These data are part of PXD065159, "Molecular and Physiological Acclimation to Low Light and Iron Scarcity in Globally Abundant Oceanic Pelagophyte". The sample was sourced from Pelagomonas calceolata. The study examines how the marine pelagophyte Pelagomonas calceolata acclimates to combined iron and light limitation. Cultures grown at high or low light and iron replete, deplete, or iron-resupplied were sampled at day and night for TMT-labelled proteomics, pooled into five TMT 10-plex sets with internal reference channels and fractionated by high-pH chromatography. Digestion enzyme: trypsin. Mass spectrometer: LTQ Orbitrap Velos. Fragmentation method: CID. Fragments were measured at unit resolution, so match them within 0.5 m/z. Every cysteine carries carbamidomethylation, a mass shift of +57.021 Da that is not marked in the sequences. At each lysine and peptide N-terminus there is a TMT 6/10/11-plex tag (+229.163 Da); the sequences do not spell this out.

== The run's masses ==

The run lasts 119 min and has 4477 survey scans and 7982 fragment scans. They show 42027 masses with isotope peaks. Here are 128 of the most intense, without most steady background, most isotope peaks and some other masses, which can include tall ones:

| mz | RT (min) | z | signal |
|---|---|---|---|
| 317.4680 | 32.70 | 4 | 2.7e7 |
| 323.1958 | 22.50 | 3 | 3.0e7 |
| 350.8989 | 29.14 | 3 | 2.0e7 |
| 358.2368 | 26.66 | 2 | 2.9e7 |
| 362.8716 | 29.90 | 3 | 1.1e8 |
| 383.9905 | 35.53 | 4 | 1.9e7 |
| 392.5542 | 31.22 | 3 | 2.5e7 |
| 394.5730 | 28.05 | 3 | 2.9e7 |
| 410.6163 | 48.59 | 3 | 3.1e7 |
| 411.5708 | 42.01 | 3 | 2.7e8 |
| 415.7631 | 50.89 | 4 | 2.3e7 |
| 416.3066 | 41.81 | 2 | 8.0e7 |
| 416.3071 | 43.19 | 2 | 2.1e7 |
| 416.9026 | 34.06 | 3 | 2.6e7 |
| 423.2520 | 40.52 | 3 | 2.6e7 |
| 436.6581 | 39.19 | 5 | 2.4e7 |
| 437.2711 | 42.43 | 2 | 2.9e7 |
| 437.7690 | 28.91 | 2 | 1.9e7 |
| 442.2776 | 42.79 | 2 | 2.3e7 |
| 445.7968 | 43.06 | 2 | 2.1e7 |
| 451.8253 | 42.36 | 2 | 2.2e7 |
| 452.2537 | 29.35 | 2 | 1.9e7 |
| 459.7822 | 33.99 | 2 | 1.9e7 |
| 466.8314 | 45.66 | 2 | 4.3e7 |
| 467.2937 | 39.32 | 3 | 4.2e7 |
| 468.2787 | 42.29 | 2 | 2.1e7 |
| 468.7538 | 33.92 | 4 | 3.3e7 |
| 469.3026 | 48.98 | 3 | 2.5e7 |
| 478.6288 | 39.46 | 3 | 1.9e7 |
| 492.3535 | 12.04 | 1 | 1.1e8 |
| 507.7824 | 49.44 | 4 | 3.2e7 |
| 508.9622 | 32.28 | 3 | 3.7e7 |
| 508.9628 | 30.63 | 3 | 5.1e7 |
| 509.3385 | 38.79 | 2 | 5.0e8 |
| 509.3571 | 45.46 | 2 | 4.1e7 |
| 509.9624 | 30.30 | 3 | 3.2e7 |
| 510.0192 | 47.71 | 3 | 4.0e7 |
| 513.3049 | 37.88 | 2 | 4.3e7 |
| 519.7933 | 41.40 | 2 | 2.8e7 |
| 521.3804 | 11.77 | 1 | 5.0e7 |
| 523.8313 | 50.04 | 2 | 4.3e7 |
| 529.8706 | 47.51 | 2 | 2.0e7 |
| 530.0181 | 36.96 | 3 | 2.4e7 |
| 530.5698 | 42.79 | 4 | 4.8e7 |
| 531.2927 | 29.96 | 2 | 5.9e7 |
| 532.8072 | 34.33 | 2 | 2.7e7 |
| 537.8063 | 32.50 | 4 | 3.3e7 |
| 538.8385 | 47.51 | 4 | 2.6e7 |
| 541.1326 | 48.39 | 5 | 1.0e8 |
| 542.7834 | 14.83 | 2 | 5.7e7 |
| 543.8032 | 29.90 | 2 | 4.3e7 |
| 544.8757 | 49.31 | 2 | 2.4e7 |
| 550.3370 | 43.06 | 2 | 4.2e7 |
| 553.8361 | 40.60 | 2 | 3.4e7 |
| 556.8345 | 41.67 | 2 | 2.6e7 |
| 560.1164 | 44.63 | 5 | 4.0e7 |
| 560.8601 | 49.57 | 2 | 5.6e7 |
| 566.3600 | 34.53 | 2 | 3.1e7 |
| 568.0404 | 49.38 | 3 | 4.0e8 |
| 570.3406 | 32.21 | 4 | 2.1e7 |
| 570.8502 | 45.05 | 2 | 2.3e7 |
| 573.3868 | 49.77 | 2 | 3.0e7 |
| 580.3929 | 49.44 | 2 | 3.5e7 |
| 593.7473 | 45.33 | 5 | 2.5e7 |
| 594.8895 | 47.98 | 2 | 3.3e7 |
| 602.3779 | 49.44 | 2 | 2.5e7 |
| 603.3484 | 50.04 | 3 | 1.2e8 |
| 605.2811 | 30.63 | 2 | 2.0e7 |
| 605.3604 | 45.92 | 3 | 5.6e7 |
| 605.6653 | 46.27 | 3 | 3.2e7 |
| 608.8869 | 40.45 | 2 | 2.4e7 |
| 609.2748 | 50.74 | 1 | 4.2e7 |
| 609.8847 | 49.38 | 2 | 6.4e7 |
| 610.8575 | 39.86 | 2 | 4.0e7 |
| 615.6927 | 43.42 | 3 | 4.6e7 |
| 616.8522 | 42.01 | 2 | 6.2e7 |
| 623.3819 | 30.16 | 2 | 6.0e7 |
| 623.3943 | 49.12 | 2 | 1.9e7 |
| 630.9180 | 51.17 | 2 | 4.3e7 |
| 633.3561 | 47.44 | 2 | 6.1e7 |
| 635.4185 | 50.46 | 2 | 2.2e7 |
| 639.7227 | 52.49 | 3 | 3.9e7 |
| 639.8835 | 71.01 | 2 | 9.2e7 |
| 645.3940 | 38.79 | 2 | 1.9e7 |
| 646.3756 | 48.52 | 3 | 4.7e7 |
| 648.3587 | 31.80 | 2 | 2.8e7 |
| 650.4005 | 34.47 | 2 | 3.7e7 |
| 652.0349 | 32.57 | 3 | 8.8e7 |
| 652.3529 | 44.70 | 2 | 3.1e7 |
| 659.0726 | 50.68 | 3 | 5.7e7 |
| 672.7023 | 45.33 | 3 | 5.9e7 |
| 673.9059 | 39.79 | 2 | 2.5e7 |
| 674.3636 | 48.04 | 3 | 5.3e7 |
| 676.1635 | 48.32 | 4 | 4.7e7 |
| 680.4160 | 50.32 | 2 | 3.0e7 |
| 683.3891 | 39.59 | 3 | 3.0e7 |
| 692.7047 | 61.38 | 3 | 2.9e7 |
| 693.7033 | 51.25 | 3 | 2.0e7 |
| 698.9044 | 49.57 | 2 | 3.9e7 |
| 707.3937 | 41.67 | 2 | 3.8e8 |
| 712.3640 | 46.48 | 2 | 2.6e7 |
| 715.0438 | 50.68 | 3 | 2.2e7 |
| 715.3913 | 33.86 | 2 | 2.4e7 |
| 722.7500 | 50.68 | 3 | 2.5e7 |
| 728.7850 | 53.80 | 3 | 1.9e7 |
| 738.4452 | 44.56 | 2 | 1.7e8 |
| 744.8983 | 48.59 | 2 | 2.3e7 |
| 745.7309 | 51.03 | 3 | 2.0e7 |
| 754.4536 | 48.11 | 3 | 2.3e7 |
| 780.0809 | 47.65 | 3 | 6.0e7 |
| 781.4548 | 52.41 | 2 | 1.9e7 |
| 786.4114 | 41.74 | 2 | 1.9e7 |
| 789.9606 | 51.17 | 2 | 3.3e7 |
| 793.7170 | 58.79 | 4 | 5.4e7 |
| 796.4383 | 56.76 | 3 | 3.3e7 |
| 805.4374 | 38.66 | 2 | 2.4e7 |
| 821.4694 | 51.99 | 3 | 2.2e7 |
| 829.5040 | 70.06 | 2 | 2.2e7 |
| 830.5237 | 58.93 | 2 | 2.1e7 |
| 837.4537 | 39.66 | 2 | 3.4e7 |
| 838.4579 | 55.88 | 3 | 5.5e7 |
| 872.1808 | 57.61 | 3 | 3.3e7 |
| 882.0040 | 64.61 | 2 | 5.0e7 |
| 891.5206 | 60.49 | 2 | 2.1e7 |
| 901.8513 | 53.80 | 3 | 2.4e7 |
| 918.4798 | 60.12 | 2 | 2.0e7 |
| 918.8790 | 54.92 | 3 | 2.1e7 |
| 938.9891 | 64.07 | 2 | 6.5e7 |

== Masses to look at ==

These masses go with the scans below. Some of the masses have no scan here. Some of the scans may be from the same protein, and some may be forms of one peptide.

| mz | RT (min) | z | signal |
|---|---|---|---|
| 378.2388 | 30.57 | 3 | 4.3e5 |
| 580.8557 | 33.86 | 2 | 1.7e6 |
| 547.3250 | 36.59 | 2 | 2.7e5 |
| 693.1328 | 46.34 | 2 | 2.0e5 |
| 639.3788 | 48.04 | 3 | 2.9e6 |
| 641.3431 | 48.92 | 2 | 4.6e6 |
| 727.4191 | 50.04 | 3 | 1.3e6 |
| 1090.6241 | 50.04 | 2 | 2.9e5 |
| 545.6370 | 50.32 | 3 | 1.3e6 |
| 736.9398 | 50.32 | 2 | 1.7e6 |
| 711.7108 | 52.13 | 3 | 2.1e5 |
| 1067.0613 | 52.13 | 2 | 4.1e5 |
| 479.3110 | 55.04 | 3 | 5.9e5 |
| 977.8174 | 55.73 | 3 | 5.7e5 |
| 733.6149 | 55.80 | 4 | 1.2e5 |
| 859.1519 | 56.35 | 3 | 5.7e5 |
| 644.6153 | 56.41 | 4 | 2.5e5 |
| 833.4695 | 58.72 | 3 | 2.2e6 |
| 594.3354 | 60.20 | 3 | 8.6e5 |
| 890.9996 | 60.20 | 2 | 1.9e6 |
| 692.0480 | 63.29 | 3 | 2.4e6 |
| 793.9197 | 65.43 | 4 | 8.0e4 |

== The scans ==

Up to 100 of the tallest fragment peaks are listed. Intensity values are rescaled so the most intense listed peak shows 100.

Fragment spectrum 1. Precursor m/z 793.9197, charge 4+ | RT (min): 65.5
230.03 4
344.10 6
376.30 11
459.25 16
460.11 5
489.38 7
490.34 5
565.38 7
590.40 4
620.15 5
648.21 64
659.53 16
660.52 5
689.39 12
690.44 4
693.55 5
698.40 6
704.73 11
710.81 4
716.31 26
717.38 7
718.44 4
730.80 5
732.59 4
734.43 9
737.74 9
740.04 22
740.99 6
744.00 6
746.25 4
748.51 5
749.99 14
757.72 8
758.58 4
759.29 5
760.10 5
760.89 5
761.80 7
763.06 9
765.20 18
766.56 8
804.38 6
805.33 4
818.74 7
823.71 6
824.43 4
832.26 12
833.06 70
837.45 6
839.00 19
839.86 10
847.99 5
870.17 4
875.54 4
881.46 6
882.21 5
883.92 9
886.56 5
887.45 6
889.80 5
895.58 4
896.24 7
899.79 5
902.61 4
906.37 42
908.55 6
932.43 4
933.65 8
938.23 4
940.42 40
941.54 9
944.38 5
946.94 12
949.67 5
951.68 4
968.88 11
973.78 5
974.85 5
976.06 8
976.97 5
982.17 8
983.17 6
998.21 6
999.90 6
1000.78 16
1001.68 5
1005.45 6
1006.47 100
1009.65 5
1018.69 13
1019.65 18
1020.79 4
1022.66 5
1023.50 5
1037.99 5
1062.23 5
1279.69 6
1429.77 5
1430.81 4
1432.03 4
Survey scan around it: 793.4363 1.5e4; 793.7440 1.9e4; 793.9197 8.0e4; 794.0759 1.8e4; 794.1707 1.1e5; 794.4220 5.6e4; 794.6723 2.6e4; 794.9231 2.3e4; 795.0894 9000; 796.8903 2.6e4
Assigned peaks: 376.30 y1 +K; 489.38 y2 +L; 659.53 y4 +GL; 847.99 y12²⁺; 883.92 y13²⁺ +A; 940.42 y14²⁺ +L; 1062.23 y16²⁺ +ED; 344.10 b1 +N; 459.25 b2 +D; 648.21 b7²⁺; 704.73 b8²⁺ +L; 740.04 b9²⁺ +A; 734.43 b14³⁺; 839.00 b17³⁺ or y12-H2O²⁺; 460.11 b2 iso1; 660.52 y4 iso1
First choice: NDYAKEDLAECFERNAEGLLK (99%)
Source protein: Gfo/Idh/MocA-like oxidoreductase N-terminal domain-containing protein (PCAL00307_LOCUS3694, A0A7S4E429)

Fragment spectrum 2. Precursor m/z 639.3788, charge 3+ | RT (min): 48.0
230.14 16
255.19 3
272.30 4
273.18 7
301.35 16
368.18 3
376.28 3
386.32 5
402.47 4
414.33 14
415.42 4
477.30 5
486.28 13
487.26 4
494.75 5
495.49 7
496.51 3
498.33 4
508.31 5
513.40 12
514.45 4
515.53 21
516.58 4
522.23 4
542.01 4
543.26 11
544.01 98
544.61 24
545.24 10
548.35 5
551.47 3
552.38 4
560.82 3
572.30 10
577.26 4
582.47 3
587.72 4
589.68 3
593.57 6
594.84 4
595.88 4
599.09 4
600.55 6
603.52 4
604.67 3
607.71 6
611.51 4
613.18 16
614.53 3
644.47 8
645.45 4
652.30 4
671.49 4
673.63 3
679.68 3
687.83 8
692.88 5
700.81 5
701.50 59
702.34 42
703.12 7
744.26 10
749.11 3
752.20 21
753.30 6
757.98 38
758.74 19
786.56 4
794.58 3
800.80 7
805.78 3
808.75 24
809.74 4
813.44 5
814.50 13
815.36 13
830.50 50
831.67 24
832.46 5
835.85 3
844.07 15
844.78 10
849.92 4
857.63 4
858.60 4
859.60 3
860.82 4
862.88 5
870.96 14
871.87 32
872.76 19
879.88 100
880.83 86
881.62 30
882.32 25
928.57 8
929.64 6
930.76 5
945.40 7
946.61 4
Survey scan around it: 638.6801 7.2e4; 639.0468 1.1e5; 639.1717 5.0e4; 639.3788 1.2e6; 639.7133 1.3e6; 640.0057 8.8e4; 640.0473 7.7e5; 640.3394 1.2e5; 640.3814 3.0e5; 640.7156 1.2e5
Assigned peaks: 402.47 y3 +LNR; 515.53 y4 +L; 644.47 y5 +E; 830.50 y7 +GE; 752.20 y11²⁺; 808.75 y12²⁺ +I; 301.35 b1 +A; 414.33 b2 +I; 513.40 b3 +V; 614.53 b4 +T; 544.01 b6²⁺ +KD; 572.30 b7²⁺ +G; 701.50 b9²⁺ +EE; 757.98 b10²⁺ +L; 814.50 b11²⁺ +L; 871.87 b12²⁺ +N; 928.57 y8-NH3; 415.42 b2 iso1; 514.45 b3 iso1; 516.58 y4 iso1; 645.45 y5 iso1; 831.67 y7 iso1
First choice: AIVTKDGEELLNR (99%)
Source protein: Gfo/Idh/MocA-like oxidoreductase N-terminal domain-containing protein (PCAL00307_LOCUS3694, A0A7S4E429)

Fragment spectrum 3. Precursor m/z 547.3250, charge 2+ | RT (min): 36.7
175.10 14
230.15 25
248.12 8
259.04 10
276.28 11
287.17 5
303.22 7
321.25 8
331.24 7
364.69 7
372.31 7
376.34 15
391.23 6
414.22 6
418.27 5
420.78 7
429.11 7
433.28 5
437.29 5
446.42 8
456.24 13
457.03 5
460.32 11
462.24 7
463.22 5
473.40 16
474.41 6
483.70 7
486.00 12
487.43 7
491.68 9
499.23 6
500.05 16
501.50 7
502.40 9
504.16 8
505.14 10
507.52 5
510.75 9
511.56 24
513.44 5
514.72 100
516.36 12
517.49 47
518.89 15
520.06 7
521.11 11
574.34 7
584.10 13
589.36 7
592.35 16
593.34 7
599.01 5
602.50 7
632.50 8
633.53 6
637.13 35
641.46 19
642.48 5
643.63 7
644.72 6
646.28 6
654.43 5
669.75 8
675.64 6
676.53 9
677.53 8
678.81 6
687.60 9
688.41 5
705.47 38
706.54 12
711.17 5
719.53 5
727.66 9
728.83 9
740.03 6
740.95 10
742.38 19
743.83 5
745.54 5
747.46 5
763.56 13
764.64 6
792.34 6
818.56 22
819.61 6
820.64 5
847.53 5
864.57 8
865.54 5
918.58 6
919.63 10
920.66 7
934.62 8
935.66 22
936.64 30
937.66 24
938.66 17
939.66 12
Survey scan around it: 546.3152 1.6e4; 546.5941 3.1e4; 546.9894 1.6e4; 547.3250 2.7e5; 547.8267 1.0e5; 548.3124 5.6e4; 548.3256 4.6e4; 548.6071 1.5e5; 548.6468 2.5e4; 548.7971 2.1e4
Assigned peaks: 175.10 y1 +R; 276.28 y2 +T; 502.40 y4 +LL; 589.36 y5 +S; 676.53 y6 +S; 763.56 y7 +S; 331.24 b1 +T; 418.27 b2 +S; 592.35 b4 +SS; 705.47 b5 +L; 818.56 b6 +L; 919.63 b7 +T; 372.31 y3-NH3; 745.54 y7-H2O; 487.43 b3-H2O; 574.34 b4-H2O; 303.22 a1; 593.34 b4 iso1; 706.54 b5 iso1; 764.64 y7 iso1; 819.61 b6 iso1; 920.66 b7 iso1
First choice: TSSSLLTR (90%)
Source protein: Mitochondrial proton/calcium exchanger protein (PECAL_2P01220, A0A8J2WSZ5)

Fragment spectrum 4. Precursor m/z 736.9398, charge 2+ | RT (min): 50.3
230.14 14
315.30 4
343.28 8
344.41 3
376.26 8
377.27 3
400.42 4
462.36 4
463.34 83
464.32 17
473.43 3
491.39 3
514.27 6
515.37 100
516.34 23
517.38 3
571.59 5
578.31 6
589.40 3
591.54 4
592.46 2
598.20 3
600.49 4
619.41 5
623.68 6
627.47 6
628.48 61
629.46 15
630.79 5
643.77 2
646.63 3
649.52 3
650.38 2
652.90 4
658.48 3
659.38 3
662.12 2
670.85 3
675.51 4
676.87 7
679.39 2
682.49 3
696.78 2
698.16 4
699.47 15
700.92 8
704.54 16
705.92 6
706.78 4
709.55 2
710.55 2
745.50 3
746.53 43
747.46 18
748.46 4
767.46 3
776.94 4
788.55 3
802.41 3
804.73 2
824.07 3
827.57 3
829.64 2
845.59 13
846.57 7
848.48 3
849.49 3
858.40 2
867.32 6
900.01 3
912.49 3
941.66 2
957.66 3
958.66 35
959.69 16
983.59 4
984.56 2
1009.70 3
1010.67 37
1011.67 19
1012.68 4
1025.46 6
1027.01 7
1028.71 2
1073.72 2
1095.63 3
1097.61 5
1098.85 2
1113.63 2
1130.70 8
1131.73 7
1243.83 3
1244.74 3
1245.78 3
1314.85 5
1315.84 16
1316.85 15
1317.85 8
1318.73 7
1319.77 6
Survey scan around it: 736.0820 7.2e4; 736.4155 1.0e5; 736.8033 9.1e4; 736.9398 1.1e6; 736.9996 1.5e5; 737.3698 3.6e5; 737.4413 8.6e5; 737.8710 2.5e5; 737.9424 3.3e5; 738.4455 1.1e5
Assigned peaks: 376.26 y1 +K; 463.34 y2 +S; 578.31 y3 +D; 649.52 y4 +A; 746.53 y5 +P; 845.59 y6 +V; 958.66 y7 +I; 1073.72 y8 +D; 1130.70 y9 +G; 343.28 b1 +L; 400.42 b2 +G; 515.37 b3 +D; 628.48 b4 +I; 1010.67 b8; 1097.61 b9 +S; 827.57 y6-H2O; 941.66 y7-NH3; 1113.63 y9-NH3; 709.55 b5-H2O; 315.30 a1; 600.49 a4; 699.47 a5; 464.32 y2 iso1; 516.34 b3 iso1; 629.46 b4 iso1; 747.46 y5 iso1; 846.57 y6 iso1; 959.69 y7 iso1; 1011.67 b8 iso1; 1131.73 y9 iso1
First choice: LGDIVPADSK (99%)
Source protein: Plasma membrane ATPase (PCAL00307_LOCUS6891, A0A7S4E5U2)

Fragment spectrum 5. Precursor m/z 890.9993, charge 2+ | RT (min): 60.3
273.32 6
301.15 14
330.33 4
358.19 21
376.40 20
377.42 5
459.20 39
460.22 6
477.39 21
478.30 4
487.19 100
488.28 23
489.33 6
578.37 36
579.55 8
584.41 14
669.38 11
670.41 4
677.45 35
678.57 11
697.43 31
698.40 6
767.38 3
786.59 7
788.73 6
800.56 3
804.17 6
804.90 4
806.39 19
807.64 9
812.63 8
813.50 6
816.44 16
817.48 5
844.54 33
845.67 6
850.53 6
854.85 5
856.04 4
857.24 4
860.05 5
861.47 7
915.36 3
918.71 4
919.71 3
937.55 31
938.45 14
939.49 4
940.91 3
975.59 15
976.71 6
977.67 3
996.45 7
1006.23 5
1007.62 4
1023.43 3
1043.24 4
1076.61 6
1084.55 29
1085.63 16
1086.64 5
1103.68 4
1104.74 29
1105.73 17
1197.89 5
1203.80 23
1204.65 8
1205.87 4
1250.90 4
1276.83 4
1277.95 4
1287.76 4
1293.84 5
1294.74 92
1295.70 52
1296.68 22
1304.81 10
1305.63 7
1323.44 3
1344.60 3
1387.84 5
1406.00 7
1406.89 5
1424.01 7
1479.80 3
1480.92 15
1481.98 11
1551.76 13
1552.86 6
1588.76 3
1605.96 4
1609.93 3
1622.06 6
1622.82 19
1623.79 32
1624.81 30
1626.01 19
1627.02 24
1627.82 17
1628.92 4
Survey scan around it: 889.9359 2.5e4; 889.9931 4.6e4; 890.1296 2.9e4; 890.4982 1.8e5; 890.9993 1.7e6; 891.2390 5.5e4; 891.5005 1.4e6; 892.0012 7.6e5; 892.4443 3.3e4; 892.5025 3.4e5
Assigned peaks: 376.40 y1 +K; 477.39 y2 +T; 578.37 y3 +T; 677.45 y4 +V; 806.39 y5 +E; 937.55 y6 +M; 1084.55 y7 +F; 1294.74 y9 +PL; 1480.92 y11 +GE; 301.15 b1 +A; 358.19 b2 +G; 487.19 b3 +E; 584.41 b4 +P; 697.43 b5 +L; 844.54 b6 +F; 975.59 b7 +M; 1304.81 b10 +EVT; 1387.84 b11-H2O; 273.32 a1; 330.33 a2; 459.20 a3; 669.38 a5; 1076.61 a8; 377.42 y1 iso1; 478.30 y2 iso1; 488.28 b3 iso1; 579.55 y3 iso1; 678.57 y4 iso1; 698.40 b5 iso1; 845.67 b6 iso1; 938.45 y6 iso1; 976.71 b7 iso1; 1085.63 y7 iso1; 1295.70 y9 iso1; 1305.63 b10 iso1; 1481.98 y11 iso1
First choice: AGEPLFMEVTTK (99%)
Source protein: Solute-binding protein family 5 domain-containing protein (PECAL_5P13250, A0A8J2X1T1)

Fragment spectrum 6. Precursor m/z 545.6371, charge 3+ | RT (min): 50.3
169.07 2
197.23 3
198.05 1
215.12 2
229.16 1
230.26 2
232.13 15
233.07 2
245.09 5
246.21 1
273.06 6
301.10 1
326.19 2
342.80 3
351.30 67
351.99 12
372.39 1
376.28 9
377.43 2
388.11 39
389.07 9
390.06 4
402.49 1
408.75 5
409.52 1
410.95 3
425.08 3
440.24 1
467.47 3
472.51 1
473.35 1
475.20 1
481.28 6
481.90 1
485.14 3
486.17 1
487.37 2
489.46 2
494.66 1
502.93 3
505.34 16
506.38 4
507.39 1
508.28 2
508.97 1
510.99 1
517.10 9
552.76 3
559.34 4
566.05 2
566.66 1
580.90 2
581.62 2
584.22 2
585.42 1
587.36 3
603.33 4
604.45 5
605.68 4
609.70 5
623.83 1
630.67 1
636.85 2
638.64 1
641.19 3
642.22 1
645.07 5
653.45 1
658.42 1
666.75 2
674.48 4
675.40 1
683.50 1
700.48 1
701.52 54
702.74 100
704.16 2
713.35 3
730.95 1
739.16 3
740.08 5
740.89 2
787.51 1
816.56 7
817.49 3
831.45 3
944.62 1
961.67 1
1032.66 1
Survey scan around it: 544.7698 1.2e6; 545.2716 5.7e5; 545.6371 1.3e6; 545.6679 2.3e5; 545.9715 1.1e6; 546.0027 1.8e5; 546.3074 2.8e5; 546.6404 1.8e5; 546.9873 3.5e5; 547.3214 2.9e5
Assigned peaks: 232.13 y2 +GR; 603.33 y7; 674.48 y8 +A; 604.45 b3 +ARF; 701.52 b4 +P; 351.30 b4²⁺; 517.10 b7²⁺ +FLA; 645.07 b11²⁺; 702.74 b12²⁺ +D; 587.36 b3-NH3; 675.40 y8 iso1
First choice: ARFPFLAAGGADGR (99%)
Source protein: DNA damage-binding protein 1 (PECAL_3P18210, A0A8J2SGG8)

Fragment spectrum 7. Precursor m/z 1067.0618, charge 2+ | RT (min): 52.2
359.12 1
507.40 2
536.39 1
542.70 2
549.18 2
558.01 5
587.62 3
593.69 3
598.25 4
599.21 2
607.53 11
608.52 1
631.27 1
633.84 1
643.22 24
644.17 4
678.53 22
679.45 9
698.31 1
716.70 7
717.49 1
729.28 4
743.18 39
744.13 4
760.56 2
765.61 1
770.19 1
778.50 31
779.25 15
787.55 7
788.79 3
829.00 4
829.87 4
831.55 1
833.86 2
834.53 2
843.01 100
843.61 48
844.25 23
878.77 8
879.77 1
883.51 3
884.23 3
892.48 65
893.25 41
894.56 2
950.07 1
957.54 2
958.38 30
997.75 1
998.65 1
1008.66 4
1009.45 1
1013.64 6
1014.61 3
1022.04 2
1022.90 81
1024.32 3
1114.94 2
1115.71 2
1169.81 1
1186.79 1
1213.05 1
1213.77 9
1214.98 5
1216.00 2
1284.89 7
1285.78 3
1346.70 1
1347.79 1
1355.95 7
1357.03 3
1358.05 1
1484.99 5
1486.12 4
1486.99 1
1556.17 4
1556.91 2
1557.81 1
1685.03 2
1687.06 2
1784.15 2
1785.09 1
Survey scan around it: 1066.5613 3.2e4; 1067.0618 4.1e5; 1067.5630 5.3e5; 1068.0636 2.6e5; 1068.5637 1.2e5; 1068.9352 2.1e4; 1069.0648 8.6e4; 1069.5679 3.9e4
Assigned peaks: 778.50 y7; 587.62 b1 +K; 716.70 b2 +E; 787.55 b3 +A; 1013.64 b5 +PE; 1114.94 b6 +T; 1213.77 b7 +V; 1284.89 b8 +A; 643.22 b8²⁺; 1355.95 b9 +A; 678.53 b9²⁺; 1484.99 b10 +E; 743.18 b10²⁺; 1556.17 b11 +A; 1685.03 b12 +E; 843.01 b12²⁺; 1784.15 b13 +V; 892.48 b13²⁺; 958.38 b14²⁺ +M; 1022.90 b15²⁺ +E; 1014.61 b5 iso1; 1285.78 b8 iso1; 1357.03 b9 iso1; 1486.12 b10 iso1; 1785.09 b13 iso1
First choice: KEAPETVAAEAEVMEA (99%)
Source protein: Uncharacterized protein (PECAL_2P07470, A0A8J2SIZ0)

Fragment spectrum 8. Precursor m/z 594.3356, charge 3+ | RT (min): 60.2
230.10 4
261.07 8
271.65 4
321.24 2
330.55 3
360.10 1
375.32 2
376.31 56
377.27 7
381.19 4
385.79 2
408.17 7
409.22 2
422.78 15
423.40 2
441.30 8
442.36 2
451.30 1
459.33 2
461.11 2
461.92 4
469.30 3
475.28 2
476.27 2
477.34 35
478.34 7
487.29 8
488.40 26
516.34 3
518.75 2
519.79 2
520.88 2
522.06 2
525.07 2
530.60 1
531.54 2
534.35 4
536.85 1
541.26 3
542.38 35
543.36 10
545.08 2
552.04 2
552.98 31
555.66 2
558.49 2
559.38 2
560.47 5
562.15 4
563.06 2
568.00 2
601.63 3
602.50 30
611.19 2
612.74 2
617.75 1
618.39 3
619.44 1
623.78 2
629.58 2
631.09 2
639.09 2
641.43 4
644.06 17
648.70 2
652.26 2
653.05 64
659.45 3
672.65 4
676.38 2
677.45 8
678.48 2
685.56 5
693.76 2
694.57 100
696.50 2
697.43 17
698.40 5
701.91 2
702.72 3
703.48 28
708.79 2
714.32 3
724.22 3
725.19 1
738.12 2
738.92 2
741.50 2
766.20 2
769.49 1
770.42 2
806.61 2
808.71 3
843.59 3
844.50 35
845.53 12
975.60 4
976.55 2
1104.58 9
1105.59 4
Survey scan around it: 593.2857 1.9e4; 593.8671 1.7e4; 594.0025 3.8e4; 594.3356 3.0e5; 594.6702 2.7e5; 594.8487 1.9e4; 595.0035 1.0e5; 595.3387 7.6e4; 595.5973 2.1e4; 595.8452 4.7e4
Same neutral mass as scan 5, in a different charge state and at about the same time. Recurring here: scan 5's b3, b5, b6, b7, y1, y2, y4 and y5.
Assigned peaks: 376.31 y1 +K; 477.34 y2 +T; 677.45 y4 +VT; 806.61 y5 +E; 487.29 b3 +AGE; 697.43 b5 +PL; 844.50 b6 +F; 422.78 b6²⁺; 975.60 b7 +M; 488.40 b7²⁺; 1104.58 b8 +E; 552.98 b8²⁺; 602.50 b9²⁺ +V; 653.05 b10²⁺ +T; 659.45 y4-H2O; 644.06 b10-H2O²⁺; 694.57 b11-H2O²⁺; 703.48 b11²⁺ or y10-H2O²⁺; 377.27 y1 iso1; 478.34 y2 iso1; 678.48 y4 iso1; 698.40 b5 iso1; 845.53 b6 iso1; 976.55 b7 iso1; 1105.59 b8 iso1
First choice: AGEPLFMEVTTK (99%)
Source protein: Solute-binding protein family 5 domain-containing protein (PECAL_5P13250, A0A8J2X1T1)

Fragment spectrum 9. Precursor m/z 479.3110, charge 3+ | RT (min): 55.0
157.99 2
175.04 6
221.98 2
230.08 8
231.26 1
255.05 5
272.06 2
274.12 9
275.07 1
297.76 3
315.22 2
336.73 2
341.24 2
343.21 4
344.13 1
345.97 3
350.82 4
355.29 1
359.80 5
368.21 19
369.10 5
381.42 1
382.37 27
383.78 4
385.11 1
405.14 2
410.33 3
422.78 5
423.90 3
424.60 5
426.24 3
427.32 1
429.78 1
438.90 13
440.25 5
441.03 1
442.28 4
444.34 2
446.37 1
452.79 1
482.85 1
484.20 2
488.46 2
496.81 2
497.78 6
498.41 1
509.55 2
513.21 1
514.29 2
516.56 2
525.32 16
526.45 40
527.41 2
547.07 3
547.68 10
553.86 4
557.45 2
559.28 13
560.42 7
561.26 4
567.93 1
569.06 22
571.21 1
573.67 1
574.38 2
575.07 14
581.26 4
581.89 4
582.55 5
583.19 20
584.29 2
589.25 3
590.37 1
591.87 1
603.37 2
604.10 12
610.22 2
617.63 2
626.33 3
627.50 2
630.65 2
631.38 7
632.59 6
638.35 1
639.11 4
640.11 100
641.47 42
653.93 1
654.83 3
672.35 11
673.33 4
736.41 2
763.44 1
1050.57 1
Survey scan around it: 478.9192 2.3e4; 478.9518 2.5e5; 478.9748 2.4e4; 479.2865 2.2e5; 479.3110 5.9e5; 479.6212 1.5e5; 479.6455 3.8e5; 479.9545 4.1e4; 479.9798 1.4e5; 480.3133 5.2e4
Assigned peaks: 175.04 y1 +R; 272.06 y2 +P; 442.28 y4 +GI; 589.25 y5 +F; 547.68 y7²⁺ +KF; 343.21 b1 +I; 526.45 b5²⁺; 583.19 b6²⁺ +I; 631.38 b7²⁺ +P; 368.21 y3-NH3; 672.35 a2; 369.10 y3-NH3 iso1; 590.37 y5 iso1
First choice: IKFFGIPR (99%)
Source protein: RIIa domain-containing protein (PECAL_2P18280, A0A8J2SF79)

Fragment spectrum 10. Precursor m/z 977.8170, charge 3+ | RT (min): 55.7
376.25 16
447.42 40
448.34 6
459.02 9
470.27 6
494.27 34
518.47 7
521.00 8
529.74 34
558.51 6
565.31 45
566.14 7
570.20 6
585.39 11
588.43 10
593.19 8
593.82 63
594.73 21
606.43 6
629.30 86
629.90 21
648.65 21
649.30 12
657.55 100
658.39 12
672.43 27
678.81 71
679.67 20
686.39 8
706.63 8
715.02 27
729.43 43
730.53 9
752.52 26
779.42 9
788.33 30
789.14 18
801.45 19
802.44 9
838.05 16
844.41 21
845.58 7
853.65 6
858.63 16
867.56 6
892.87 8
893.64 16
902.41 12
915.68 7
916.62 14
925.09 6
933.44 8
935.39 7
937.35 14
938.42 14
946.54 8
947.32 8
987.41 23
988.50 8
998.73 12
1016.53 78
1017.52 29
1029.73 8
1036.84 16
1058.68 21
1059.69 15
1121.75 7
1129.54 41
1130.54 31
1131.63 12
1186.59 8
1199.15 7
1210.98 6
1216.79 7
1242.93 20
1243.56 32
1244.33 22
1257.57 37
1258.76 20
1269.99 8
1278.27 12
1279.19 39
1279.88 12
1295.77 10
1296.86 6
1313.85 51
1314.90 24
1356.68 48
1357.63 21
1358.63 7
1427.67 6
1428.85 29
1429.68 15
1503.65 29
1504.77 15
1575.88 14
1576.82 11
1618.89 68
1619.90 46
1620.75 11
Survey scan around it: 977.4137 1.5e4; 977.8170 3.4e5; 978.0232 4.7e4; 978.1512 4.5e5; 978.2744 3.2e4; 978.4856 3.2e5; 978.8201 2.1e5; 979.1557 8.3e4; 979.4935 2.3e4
Assigned peaks: 376.25 y1 +K; 447.42 y2 +A; 518.47 y3 +A; 672.43 y5 +PG; 729.43 y6 +G; 844.41 y7 +D; 1016.53 y9 +GD; 1216.79 y11 +SL; 1313.85 y12 +P; 657.55 y12²⁺; 1428.85 y13 +D; 715.02 y13²⁺; 1575.88 y14 +F; 788.33 y14²⁺; 838.05 y15²⁺ +V; 937.35 y18²⁺ +AGA; 686.39 b6; 801.45 b7 +D; 987.41 b9 +DA; 494.27 b9²⁺; 529.74 b10²⁺ +A; 1186.59 b12 +AG; 593.82 b12²⁺; 1257.57 b13 +A; 629.30 b13²⁺; 1356.68 b14 +V; 678.81 b14²⁺; 1503.65 b15 +F; 752.52 b15²⁺; 1618.89 b16 +D; 858.63 b17²⁺ +P; 1243.56 b26²⁺; 779.42 y14-H2O²⁺; 1121.75 b23-H2O²⁺; 565.31 y10²⁺ or b11²⁺; 902.41 b18²⁺ or y17²⁺; 1129.54 b11 or y10; 448.34 y2 iso1; 730.53 y6 iso1; 802.44 b7 iso1; 845.58 y7 iso1; 988.50 b9 iso1; 1017.52 y9 iso1; 1258.76 b13 iso1; 1314.90 y12 iso1; 1357.63 b14 iso1; 1429.68 y13 iso1; 1504.77 b15 iso1; 1576.82 y14 iso1; 1619.90 b16 iso1
First choice: GVGDGADDAAAGAVFDPSLGDDGPGAAK (99%)
Source protein: DNA damage-binding protein 1 (PECAL_3P18210, A0A8J2SGG8)

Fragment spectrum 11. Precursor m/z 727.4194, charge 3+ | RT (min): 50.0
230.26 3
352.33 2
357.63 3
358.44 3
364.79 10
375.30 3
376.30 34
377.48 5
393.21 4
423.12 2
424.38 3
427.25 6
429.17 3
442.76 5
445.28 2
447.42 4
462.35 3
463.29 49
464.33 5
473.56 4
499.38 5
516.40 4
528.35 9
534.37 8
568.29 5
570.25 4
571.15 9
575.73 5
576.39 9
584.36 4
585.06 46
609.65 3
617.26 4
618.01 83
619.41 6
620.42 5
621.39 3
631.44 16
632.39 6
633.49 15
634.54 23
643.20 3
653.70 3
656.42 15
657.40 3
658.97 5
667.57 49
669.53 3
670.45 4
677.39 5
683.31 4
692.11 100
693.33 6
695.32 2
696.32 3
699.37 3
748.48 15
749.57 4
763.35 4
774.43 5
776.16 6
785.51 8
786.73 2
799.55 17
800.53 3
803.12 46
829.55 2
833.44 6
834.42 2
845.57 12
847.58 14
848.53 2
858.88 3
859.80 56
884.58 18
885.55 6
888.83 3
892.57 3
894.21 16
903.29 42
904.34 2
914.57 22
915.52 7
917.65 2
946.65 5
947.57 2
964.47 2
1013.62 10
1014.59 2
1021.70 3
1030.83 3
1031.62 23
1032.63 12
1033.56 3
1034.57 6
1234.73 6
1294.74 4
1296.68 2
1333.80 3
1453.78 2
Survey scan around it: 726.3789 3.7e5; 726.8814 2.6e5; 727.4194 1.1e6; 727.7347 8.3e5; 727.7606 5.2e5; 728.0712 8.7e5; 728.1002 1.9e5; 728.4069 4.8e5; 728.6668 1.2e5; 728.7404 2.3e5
Assigned peaks: 376.30 y1 +K; 463.29 y2 +S; 576.39 y3 +L; 633.49 y4 +G; 748.48 y5 +D; 847.58 y6 +V; 946.65 y7 +V; 528.35 b3 +QAV; 656.42 b4 +Q; 964.47 b8; 1021.70 b9 +G; 568.29 b10²⁺ +N; 1234.73 b11 +V; 618.01 b11²⁺; 1333.80 b12 +V; 667.57 b12²⁺; 774.43 b14²⁺ +VD; 803.12 b15²⁺ +G; 859.80 b16²⁺ +L; 903.29 b17²⁺ +S; 445.28 y2-H2O; 829.55 y6-H2O; 894.21 b17-H2O²⁺; 377.48 y1 iso1; 464.33 y2 iso1; 657.40 b4 iso1; 749.57 y5 iso1; 848.53 y6 iso1
First choice: QAVQGPPGGNVVVDGLSK (99%)
Source protein: Uncharacterized protein (PCAL00307_LOCUS20759, A0A7S4A6Q8)

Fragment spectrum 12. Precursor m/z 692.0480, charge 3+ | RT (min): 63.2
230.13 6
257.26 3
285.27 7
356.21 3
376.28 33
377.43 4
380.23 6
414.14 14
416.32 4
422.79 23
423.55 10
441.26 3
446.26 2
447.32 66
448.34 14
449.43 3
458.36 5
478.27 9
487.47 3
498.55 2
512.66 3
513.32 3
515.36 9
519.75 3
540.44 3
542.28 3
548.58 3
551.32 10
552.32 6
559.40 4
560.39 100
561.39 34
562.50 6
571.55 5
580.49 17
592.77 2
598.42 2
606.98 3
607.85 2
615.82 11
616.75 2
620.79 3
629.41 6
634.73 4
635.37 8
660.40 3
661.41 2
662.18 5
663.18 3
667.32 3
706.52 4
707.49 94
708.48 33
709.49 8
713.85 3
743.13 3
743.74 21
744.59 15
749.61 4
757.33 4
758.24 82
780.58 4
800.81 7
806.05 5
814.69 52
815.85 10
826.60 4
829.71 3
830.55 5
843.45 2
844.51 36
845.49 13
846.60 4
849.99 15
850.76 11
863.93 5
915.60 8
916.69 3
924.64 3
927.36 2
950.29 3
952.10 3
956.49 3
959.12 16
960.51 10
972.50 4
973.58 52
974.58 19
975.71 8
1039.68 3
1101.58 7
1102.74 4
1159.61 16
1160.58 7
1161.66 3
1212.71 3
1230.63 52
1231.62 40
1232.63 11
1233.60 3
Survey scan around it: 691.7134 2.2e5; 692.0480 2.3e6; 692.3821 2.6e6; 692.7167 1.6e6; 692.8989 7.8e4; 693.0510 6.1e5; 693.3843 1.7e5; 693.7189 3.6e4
Assigned peaks: 376.28 y1 +K; 447.32 y2 +A; 560.39 y3 +L; 707.49 y4 +F; 915.60 y6 +AH; 458.36 y6²⁺; 1101.58 y7 +W; 551.32 y7²⁺; 780.58 y11²⁺; 416.32 b1 +W; 515.36 b2 +V; 629.41 b3 +N; 973.58 b6 +NTE; 1159.61 b7 +W; 580.49 b7²⁺; 758.24 b10²⁺ +AHF; 814.69 b11²⁺ +L; 849.99 b12²⁺ +A; 478.27 b6-H2O²⁺; 422.79 y5²⁺ or b5²⁺; 615.82 y8²⁺ or b8²⁺; 844.51 y5 or b5; 1230.63 b8 or y8; 377.43 y1 iso1; 448.34 y2 iso1; 561.39 y3 iso1; 708.48 y4 iso1; 916.69 y6 iso1; 974.58 b6 iso1; 1102.74 y7 iso1; 1160.58 b7 iso1
First choice: WVNNTEWAHFLAK (99%)
Source protein: phosphoserine transaminase (PCAL00307_LOCUS2820, A0A6S8RHA1)

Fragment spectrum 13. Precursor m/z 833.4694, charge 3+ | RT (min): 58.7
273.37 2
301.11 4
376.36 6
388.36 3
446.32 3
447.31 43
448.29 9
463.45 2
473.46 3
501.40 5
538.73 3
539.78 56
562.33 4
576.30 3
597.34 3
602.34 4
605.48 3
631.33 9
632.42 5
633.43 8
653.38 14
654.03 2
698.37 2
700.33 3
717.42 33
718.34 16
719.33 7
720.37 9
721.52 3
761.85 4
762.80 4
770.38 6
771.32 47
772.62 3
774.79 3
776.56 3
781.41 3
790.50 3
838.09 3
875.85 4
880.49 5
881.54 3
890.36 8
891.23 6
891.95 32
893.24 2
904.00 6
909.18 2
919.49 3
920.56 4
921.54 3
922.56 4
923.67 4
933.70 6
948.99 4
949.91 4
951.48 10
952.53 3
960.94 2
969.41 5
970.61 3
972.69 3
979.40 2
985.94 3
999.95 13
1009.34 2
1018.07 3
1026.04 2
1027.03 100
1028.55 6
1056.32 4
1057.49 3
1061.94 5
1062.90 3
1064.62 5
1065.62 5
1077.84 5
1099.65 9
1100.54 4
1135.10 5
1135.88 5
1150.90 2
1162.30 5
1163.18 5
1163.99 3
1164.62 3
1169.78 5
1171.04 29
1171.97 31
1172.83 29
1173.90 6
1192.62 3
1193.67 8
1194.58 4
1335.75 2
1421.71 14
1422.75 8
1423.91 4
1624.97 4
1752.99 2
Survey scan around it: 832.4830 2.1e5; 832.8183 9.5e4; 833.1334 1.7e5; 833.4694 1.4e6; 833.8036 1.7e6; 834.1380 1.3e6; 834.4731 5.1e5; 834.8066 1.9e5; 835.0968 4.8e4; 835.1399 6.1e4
Assigned peaks: 376.36 y1 +K; 447.31 y2 +A; 562.33 y3 +D; 633.43 y4 +A; 720.37 y5 +S; 1192.62 y7 +DK; 653.38 y8²⁺ +L; 891.95 y12²⁺; 948.99 y13²⁺ +D; 999.95 y14²⁺ +T; 1099.65 y16²⁺ +SL; 388.36 b2 +AS; 501.40 b3 +L; 602.34 b4 +T; 717.42 b5 +D; 880.49 b6 +Y; 951.48 b7 +A; 1064.62 b8 +L; 1193.67 b9 +E; 1421.71 b11 +LD; 890.36 b12²⁺ +K; 933.70 b13²⁺ +S; 1027.03 b15²⁺ +AD; 448.29 y2 iso1; 718.34 b5 iso1; 721.52 y5 iso1; 881.54 b6 iso1; 952.53 b7 iso1; 1194.58 b9 iso1; 1422.75 b11 iso1
First choice: ASLTDYALELDKSADAK (99%)
Source protein: Uncharacterized protein (PECAL_2P07470, A0A8J2SIZ0)

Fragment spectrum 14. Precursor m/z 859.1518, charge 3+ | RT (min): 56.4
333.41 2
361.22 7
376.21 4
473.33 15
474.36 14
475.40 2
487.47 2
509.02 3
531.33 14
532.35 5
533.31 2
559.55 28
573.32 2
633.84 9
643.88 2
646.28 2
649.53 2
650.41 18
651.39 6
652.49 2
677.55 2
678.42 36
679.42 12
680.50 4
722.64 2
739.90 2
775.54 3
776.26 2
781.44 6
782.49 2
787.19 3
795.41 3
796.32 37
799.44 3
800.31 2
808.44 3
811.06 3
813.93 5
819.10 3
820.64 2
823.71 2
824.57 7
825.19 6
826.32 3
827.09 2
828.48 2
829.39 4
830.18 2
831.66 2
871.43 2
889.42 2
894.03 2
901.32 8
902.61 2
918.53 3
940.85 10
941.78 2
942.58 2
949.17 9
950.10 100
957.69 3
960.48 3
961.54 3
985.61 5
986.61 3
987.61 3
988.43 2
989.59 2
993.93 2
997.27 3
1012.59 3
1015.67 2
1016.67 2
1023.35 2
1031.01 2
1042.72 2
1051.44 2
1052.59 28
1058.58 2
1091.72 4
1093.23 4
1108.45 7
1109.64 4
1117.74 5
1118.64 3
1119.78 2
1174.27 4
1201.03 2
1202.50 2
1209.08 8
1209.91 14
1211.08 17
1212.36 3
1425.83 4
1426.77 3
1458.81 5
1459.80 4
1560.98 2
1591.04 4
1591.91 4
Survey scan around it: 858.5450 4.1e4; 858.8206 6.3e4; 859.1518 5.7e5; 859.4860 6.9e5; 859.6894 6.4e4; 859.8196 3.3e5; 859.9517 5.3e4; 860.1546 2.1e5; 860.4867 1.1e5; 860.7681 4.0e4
Assigned peaks: 376.21 y1 +K; 473.33 y2 +P; 1117.74 y6; 559.55 y6²⁺; 1591.04 y11; 796.32 y11²⁺; 633.84 y14³⁺ +PPL; 361.22 b1 +M; 531.33 b3 +LG; 678.42 b4 +F; 775.54 b5 +P; 985.61 b7 +PL; 1458.81 b12; 987.61 b15²⁺ +TGK; 942.58 y4-NH3; 650.41 a4; 940.85 y14-H2O²⁺ or y14-NH3²⁺; 532.35 b3 iso1; 679.42 b4 iso1; 986.61 b7 iso1; 1118.64 y6 iso1; 1459.80 b12 iso1; 1591.91 y11 iso1
First choice: MLGFPPLPSSSDTGKEPK (99%)
Source protein: Semialdehyde dehydrogenase NAD-binding domain-containing protein (PECAL_5P21000, A0A8J2T017)

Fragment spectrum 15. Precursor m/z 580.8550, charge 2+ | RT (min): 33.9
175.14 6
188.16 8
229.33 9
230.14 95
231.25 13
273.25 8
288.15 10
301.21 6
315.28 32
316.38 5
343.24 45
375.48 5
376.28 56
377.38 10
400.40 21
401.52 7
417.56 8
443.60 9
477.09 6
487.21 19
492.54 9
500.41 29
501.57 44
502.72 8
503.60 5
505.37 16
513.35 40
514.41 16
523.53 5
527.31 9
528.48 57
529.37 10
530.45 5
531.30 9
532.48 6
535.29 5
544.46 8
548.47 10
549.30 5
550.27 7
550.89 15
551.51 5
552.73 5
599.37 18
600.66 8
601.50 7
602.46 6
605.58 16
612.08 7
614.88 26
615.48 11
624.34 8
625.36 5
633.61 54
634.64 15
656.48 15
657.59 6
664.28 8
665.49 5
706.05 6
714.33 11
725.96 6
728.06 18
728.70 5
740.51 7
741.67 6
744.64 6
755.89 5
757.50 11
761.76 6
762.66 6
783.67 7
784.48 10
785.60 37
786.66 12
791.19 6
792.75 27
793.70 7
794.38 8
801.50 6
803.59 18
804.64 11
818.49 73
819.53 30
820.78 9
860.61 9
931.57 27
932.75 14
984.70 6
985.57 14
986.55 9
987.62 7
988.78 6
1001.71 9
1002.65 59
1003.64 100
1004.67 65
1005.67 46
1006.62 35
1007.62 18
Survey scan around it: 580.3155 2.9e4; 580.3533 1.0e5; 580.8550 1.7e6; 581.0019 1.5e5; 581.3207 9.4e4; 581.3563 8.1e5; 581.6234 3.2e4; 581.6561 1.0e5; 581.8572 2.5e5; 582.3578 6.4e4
Assigned peaks: 376.28 y1 +K; 505.37 y2 +E; 633.61 y4 +AG; 818.49 y6 +GQ; 343.24 b1 +L; 400.40 b2 +G; 528.48 b3 +Q; 599.37 b4 +A; 656.48 b5 +G; 785.60 b6 +E; 544.46 y3-H2O; 615.48 y4-H2O; 801.50 y6-NH3; 315.28 a1; 500.41 a3; 377.38 y1 iso1; 401.52 b2 iso1; 529.37 b3 iso1; 634.64 y4 iso1; 657.59 b5 iso1; 786.66 b6 iso1; 819.53 y6 iso1
First choice: LGQAGEK (80%)
Source protein: Activator of Hsp90 ATPase AHSA1-like N-terminal domain-containing protein (PECAL_1P31450, A0A8J2WYD4), if the peptide is right

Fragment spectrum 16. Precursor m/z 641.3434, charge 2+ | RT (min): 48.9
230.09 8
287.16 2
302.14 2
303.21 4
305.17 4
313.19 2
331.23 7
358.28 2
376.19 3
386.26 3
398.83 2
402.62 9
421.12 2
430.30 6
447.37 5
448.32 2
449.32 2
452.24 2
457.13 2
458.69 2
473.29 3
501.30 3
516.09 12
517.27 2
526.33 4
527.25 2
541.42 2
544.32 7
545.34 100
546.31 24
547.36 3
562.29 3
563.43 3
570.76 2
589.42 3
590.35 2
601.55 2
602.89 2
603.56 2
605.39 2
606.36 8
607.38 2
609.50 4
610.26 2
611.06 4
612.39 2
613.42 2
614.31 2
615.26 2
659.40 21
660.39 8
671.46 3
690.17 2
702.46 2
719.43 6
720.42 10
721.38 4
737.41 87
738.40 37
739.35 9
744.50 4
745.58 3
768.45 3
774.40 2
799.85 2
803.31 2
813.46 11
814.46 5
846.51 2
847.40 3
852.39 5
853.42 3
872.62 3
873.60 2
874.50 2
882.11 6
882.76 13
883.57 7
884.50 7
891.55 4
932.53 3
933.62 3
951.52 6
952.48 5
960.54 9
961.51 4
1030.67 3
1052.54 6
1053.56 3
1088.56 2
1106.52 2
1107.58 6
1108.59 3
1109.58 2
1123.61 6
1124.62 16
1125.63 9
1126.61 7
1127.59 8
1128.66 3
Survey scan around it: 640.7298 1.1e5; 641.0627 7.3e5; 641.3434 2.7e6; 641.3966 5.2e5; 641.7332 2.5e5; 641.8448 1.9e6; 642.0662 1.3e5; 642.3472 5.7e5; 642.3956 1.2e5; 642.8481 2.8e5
Assigned peaks: 526.33 y4; 737.41 y6 +NP; 852.39 y7 +D; 951.52 y8 +V; 331.23 b1 +T; 430.30 b2 +V; 545.34 b3 +D; 659.40 b4 +N; 813.46 b6 +PG; 960.54 b7 +F; 1107.58 b8 +F; 305.17 y2-NH3; 606.36 y5-NH3; 719.43 y6-H2O; 720.42 y6-NH3; 303.21 a1; 932.53 a7; 546.31 b3 iso1; 607.38 y5-NH3 iso1; 660.39 b4 iso1; 721.38 y6-NH3 iso1; 738.40 y6 iso1; 814.46 b6 iso1; 853.42 y7 iso1; 961.51 b7 iso1; 1108.59 b8 iso1
First choice: TVDNPGFFR (99%)
Source protein: Gfo/Idh/MocA-like oxidoreductase N-terminal domain-containing protein (PCAL00307_LOCUS3694, A0A7S4E429)

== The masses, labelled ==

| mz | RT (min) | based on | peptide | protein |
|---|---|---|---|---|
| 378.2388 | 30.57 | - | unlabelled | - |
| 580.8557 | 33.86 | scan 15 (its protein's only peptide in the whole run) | LGQAGEK (uncertain) | Activator of Hsp90 ATPase AHSA1-like N-terminal domain-containing protein (A0A8J2WYD4), if the peptide is right (rests on one peptide) |
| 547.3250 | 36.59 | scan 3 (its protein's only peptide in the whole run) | TSSSLLTR | Mitochondrial proton/calcium exchanger protein (A0A8J2WSZ5) (rests on one peptide) |
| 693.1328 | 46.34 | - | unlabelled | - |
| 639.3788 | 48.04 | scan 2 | AIVTKDGEELLNR | Gfo/Idh/MocA-like oxidoreductase N-terminal domain-containing protein (A0A7S4E429) |
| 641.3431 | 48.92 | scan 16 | TVDNPGFFR | Gfo/Idh/MocA-like oxidoreductase N-terminal domain-containing protein (A0A7S4E429) |
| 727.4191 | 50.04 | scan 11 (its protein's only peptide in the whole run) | QAVQGPPGGNVVVDGLSK | Uncharacterized protein (A0A7S4A6Q8) (rests on one peptide) |
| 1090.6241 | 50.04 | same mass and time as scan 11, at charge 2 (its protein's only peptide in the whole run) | QAVQGPPGGNVVVDGLSK | Uncharacterized protein (A0A7S4A6Q8) (rests on one peptide) |
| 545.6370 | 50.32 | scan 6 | ARFPFLAAGGADGR | DNA damage-binding protein 1 (A0A8J2SGG8) |
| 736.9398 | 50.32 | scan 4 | LGDIVPADSK | Plasma membrane ATPase (A0A7S4E5U2) |
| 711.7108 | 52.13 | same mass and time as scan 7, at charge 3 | KEAPETVAAEAEVMEA | Uncharacterized protein (A0A8J2SIZ0) |
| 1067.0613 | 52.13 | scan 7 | KEAPETVAAEAEVMEA | Uncharacterized protein (A0A8J2SIZ0) |
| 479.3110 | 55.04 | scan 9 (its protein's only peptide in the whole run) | IKFFGIPR | RIIa domain-containing protein (A0A8J2SF79) (rests on one peptide) |
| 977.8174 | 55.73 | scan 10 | GVGDGADDAAAGAVFDPSLGDDGPGAAK | DNA damage-binding protein 1 (A0A8J2SGG8) |
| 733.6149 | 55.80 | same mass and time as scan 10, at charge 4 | GVGDGADDAAAGAVFDPSLGDDGPGAAK | DNA damage-binding protein 1 (A0A8J2SGG8) |
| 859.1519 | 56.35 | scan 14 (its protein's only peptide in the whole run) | MLGFPPLPSSSDTGKEPK | Semialdehyde dehydrogenase NAD-binding domain-containing protein (A0A8J2T017) (rests on one peptide) |
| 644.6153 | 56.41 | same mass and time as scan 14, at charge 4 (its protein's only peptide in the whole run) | MLGFPPLPSSSDTGKEPK | Semialdehyde dehydrogenase NAD-binding domain-containing protein (A0A8J2T017) (rests on one peptide) |
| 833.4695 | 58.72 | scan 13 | ASLTDYALELDKSADAK | Uncharacterized protein (A0A8J2SIZ0) |
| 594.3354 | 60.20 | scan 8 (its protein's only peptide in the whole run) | AGEPLFMEVTTK | Solute-binding protein family 5 domain-containing protein (A0A8J2X1T1) (rests on one peptide) |
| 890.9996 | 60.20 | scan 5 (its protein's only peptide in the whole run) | AGEPLFMEVTTK | Solute-binding protein family 5 domain-containing protein (A0A8J2X1T1) (rests on one peptide) |
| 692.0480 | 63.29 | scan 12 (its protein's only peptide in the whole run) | WVNNTEWAHFLAK | phosphoserine transaminase (A0A6S8RHA1) (rests on one peptide) |
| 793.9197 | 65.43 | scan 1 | NDYAKEDLAECFERNAEGLLK | Gfo/Idh/MocA-like oxidoreductase N-terminal domain-containing protein (A0A7S4E429) |

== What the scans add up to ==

- Scans 1, 2 and 16: 3 peptides of Gfo/Idh/MocA-like oxidoreductase N-terminal domain-containing protein (PCAL00307_LOCUS3694, A0A7S4E429). These scans cover residues 185-193, 263-283 and 359-371 of its 448 residues.
- Scans 6 and 10: 2 peptides of DNA damage-binding protein 1 (PECAL_3P18210, A0A8J2SGG8). These scans cover residues 361-388 and 612-625 of its 1219 residues.
- Scans 7 and 13: 2 peptides of Uncharacterized protein (PECAL_2P07470, A0A8J2SIZ0). These scans cover residues 115-131 and 223-238 of its 238 residues.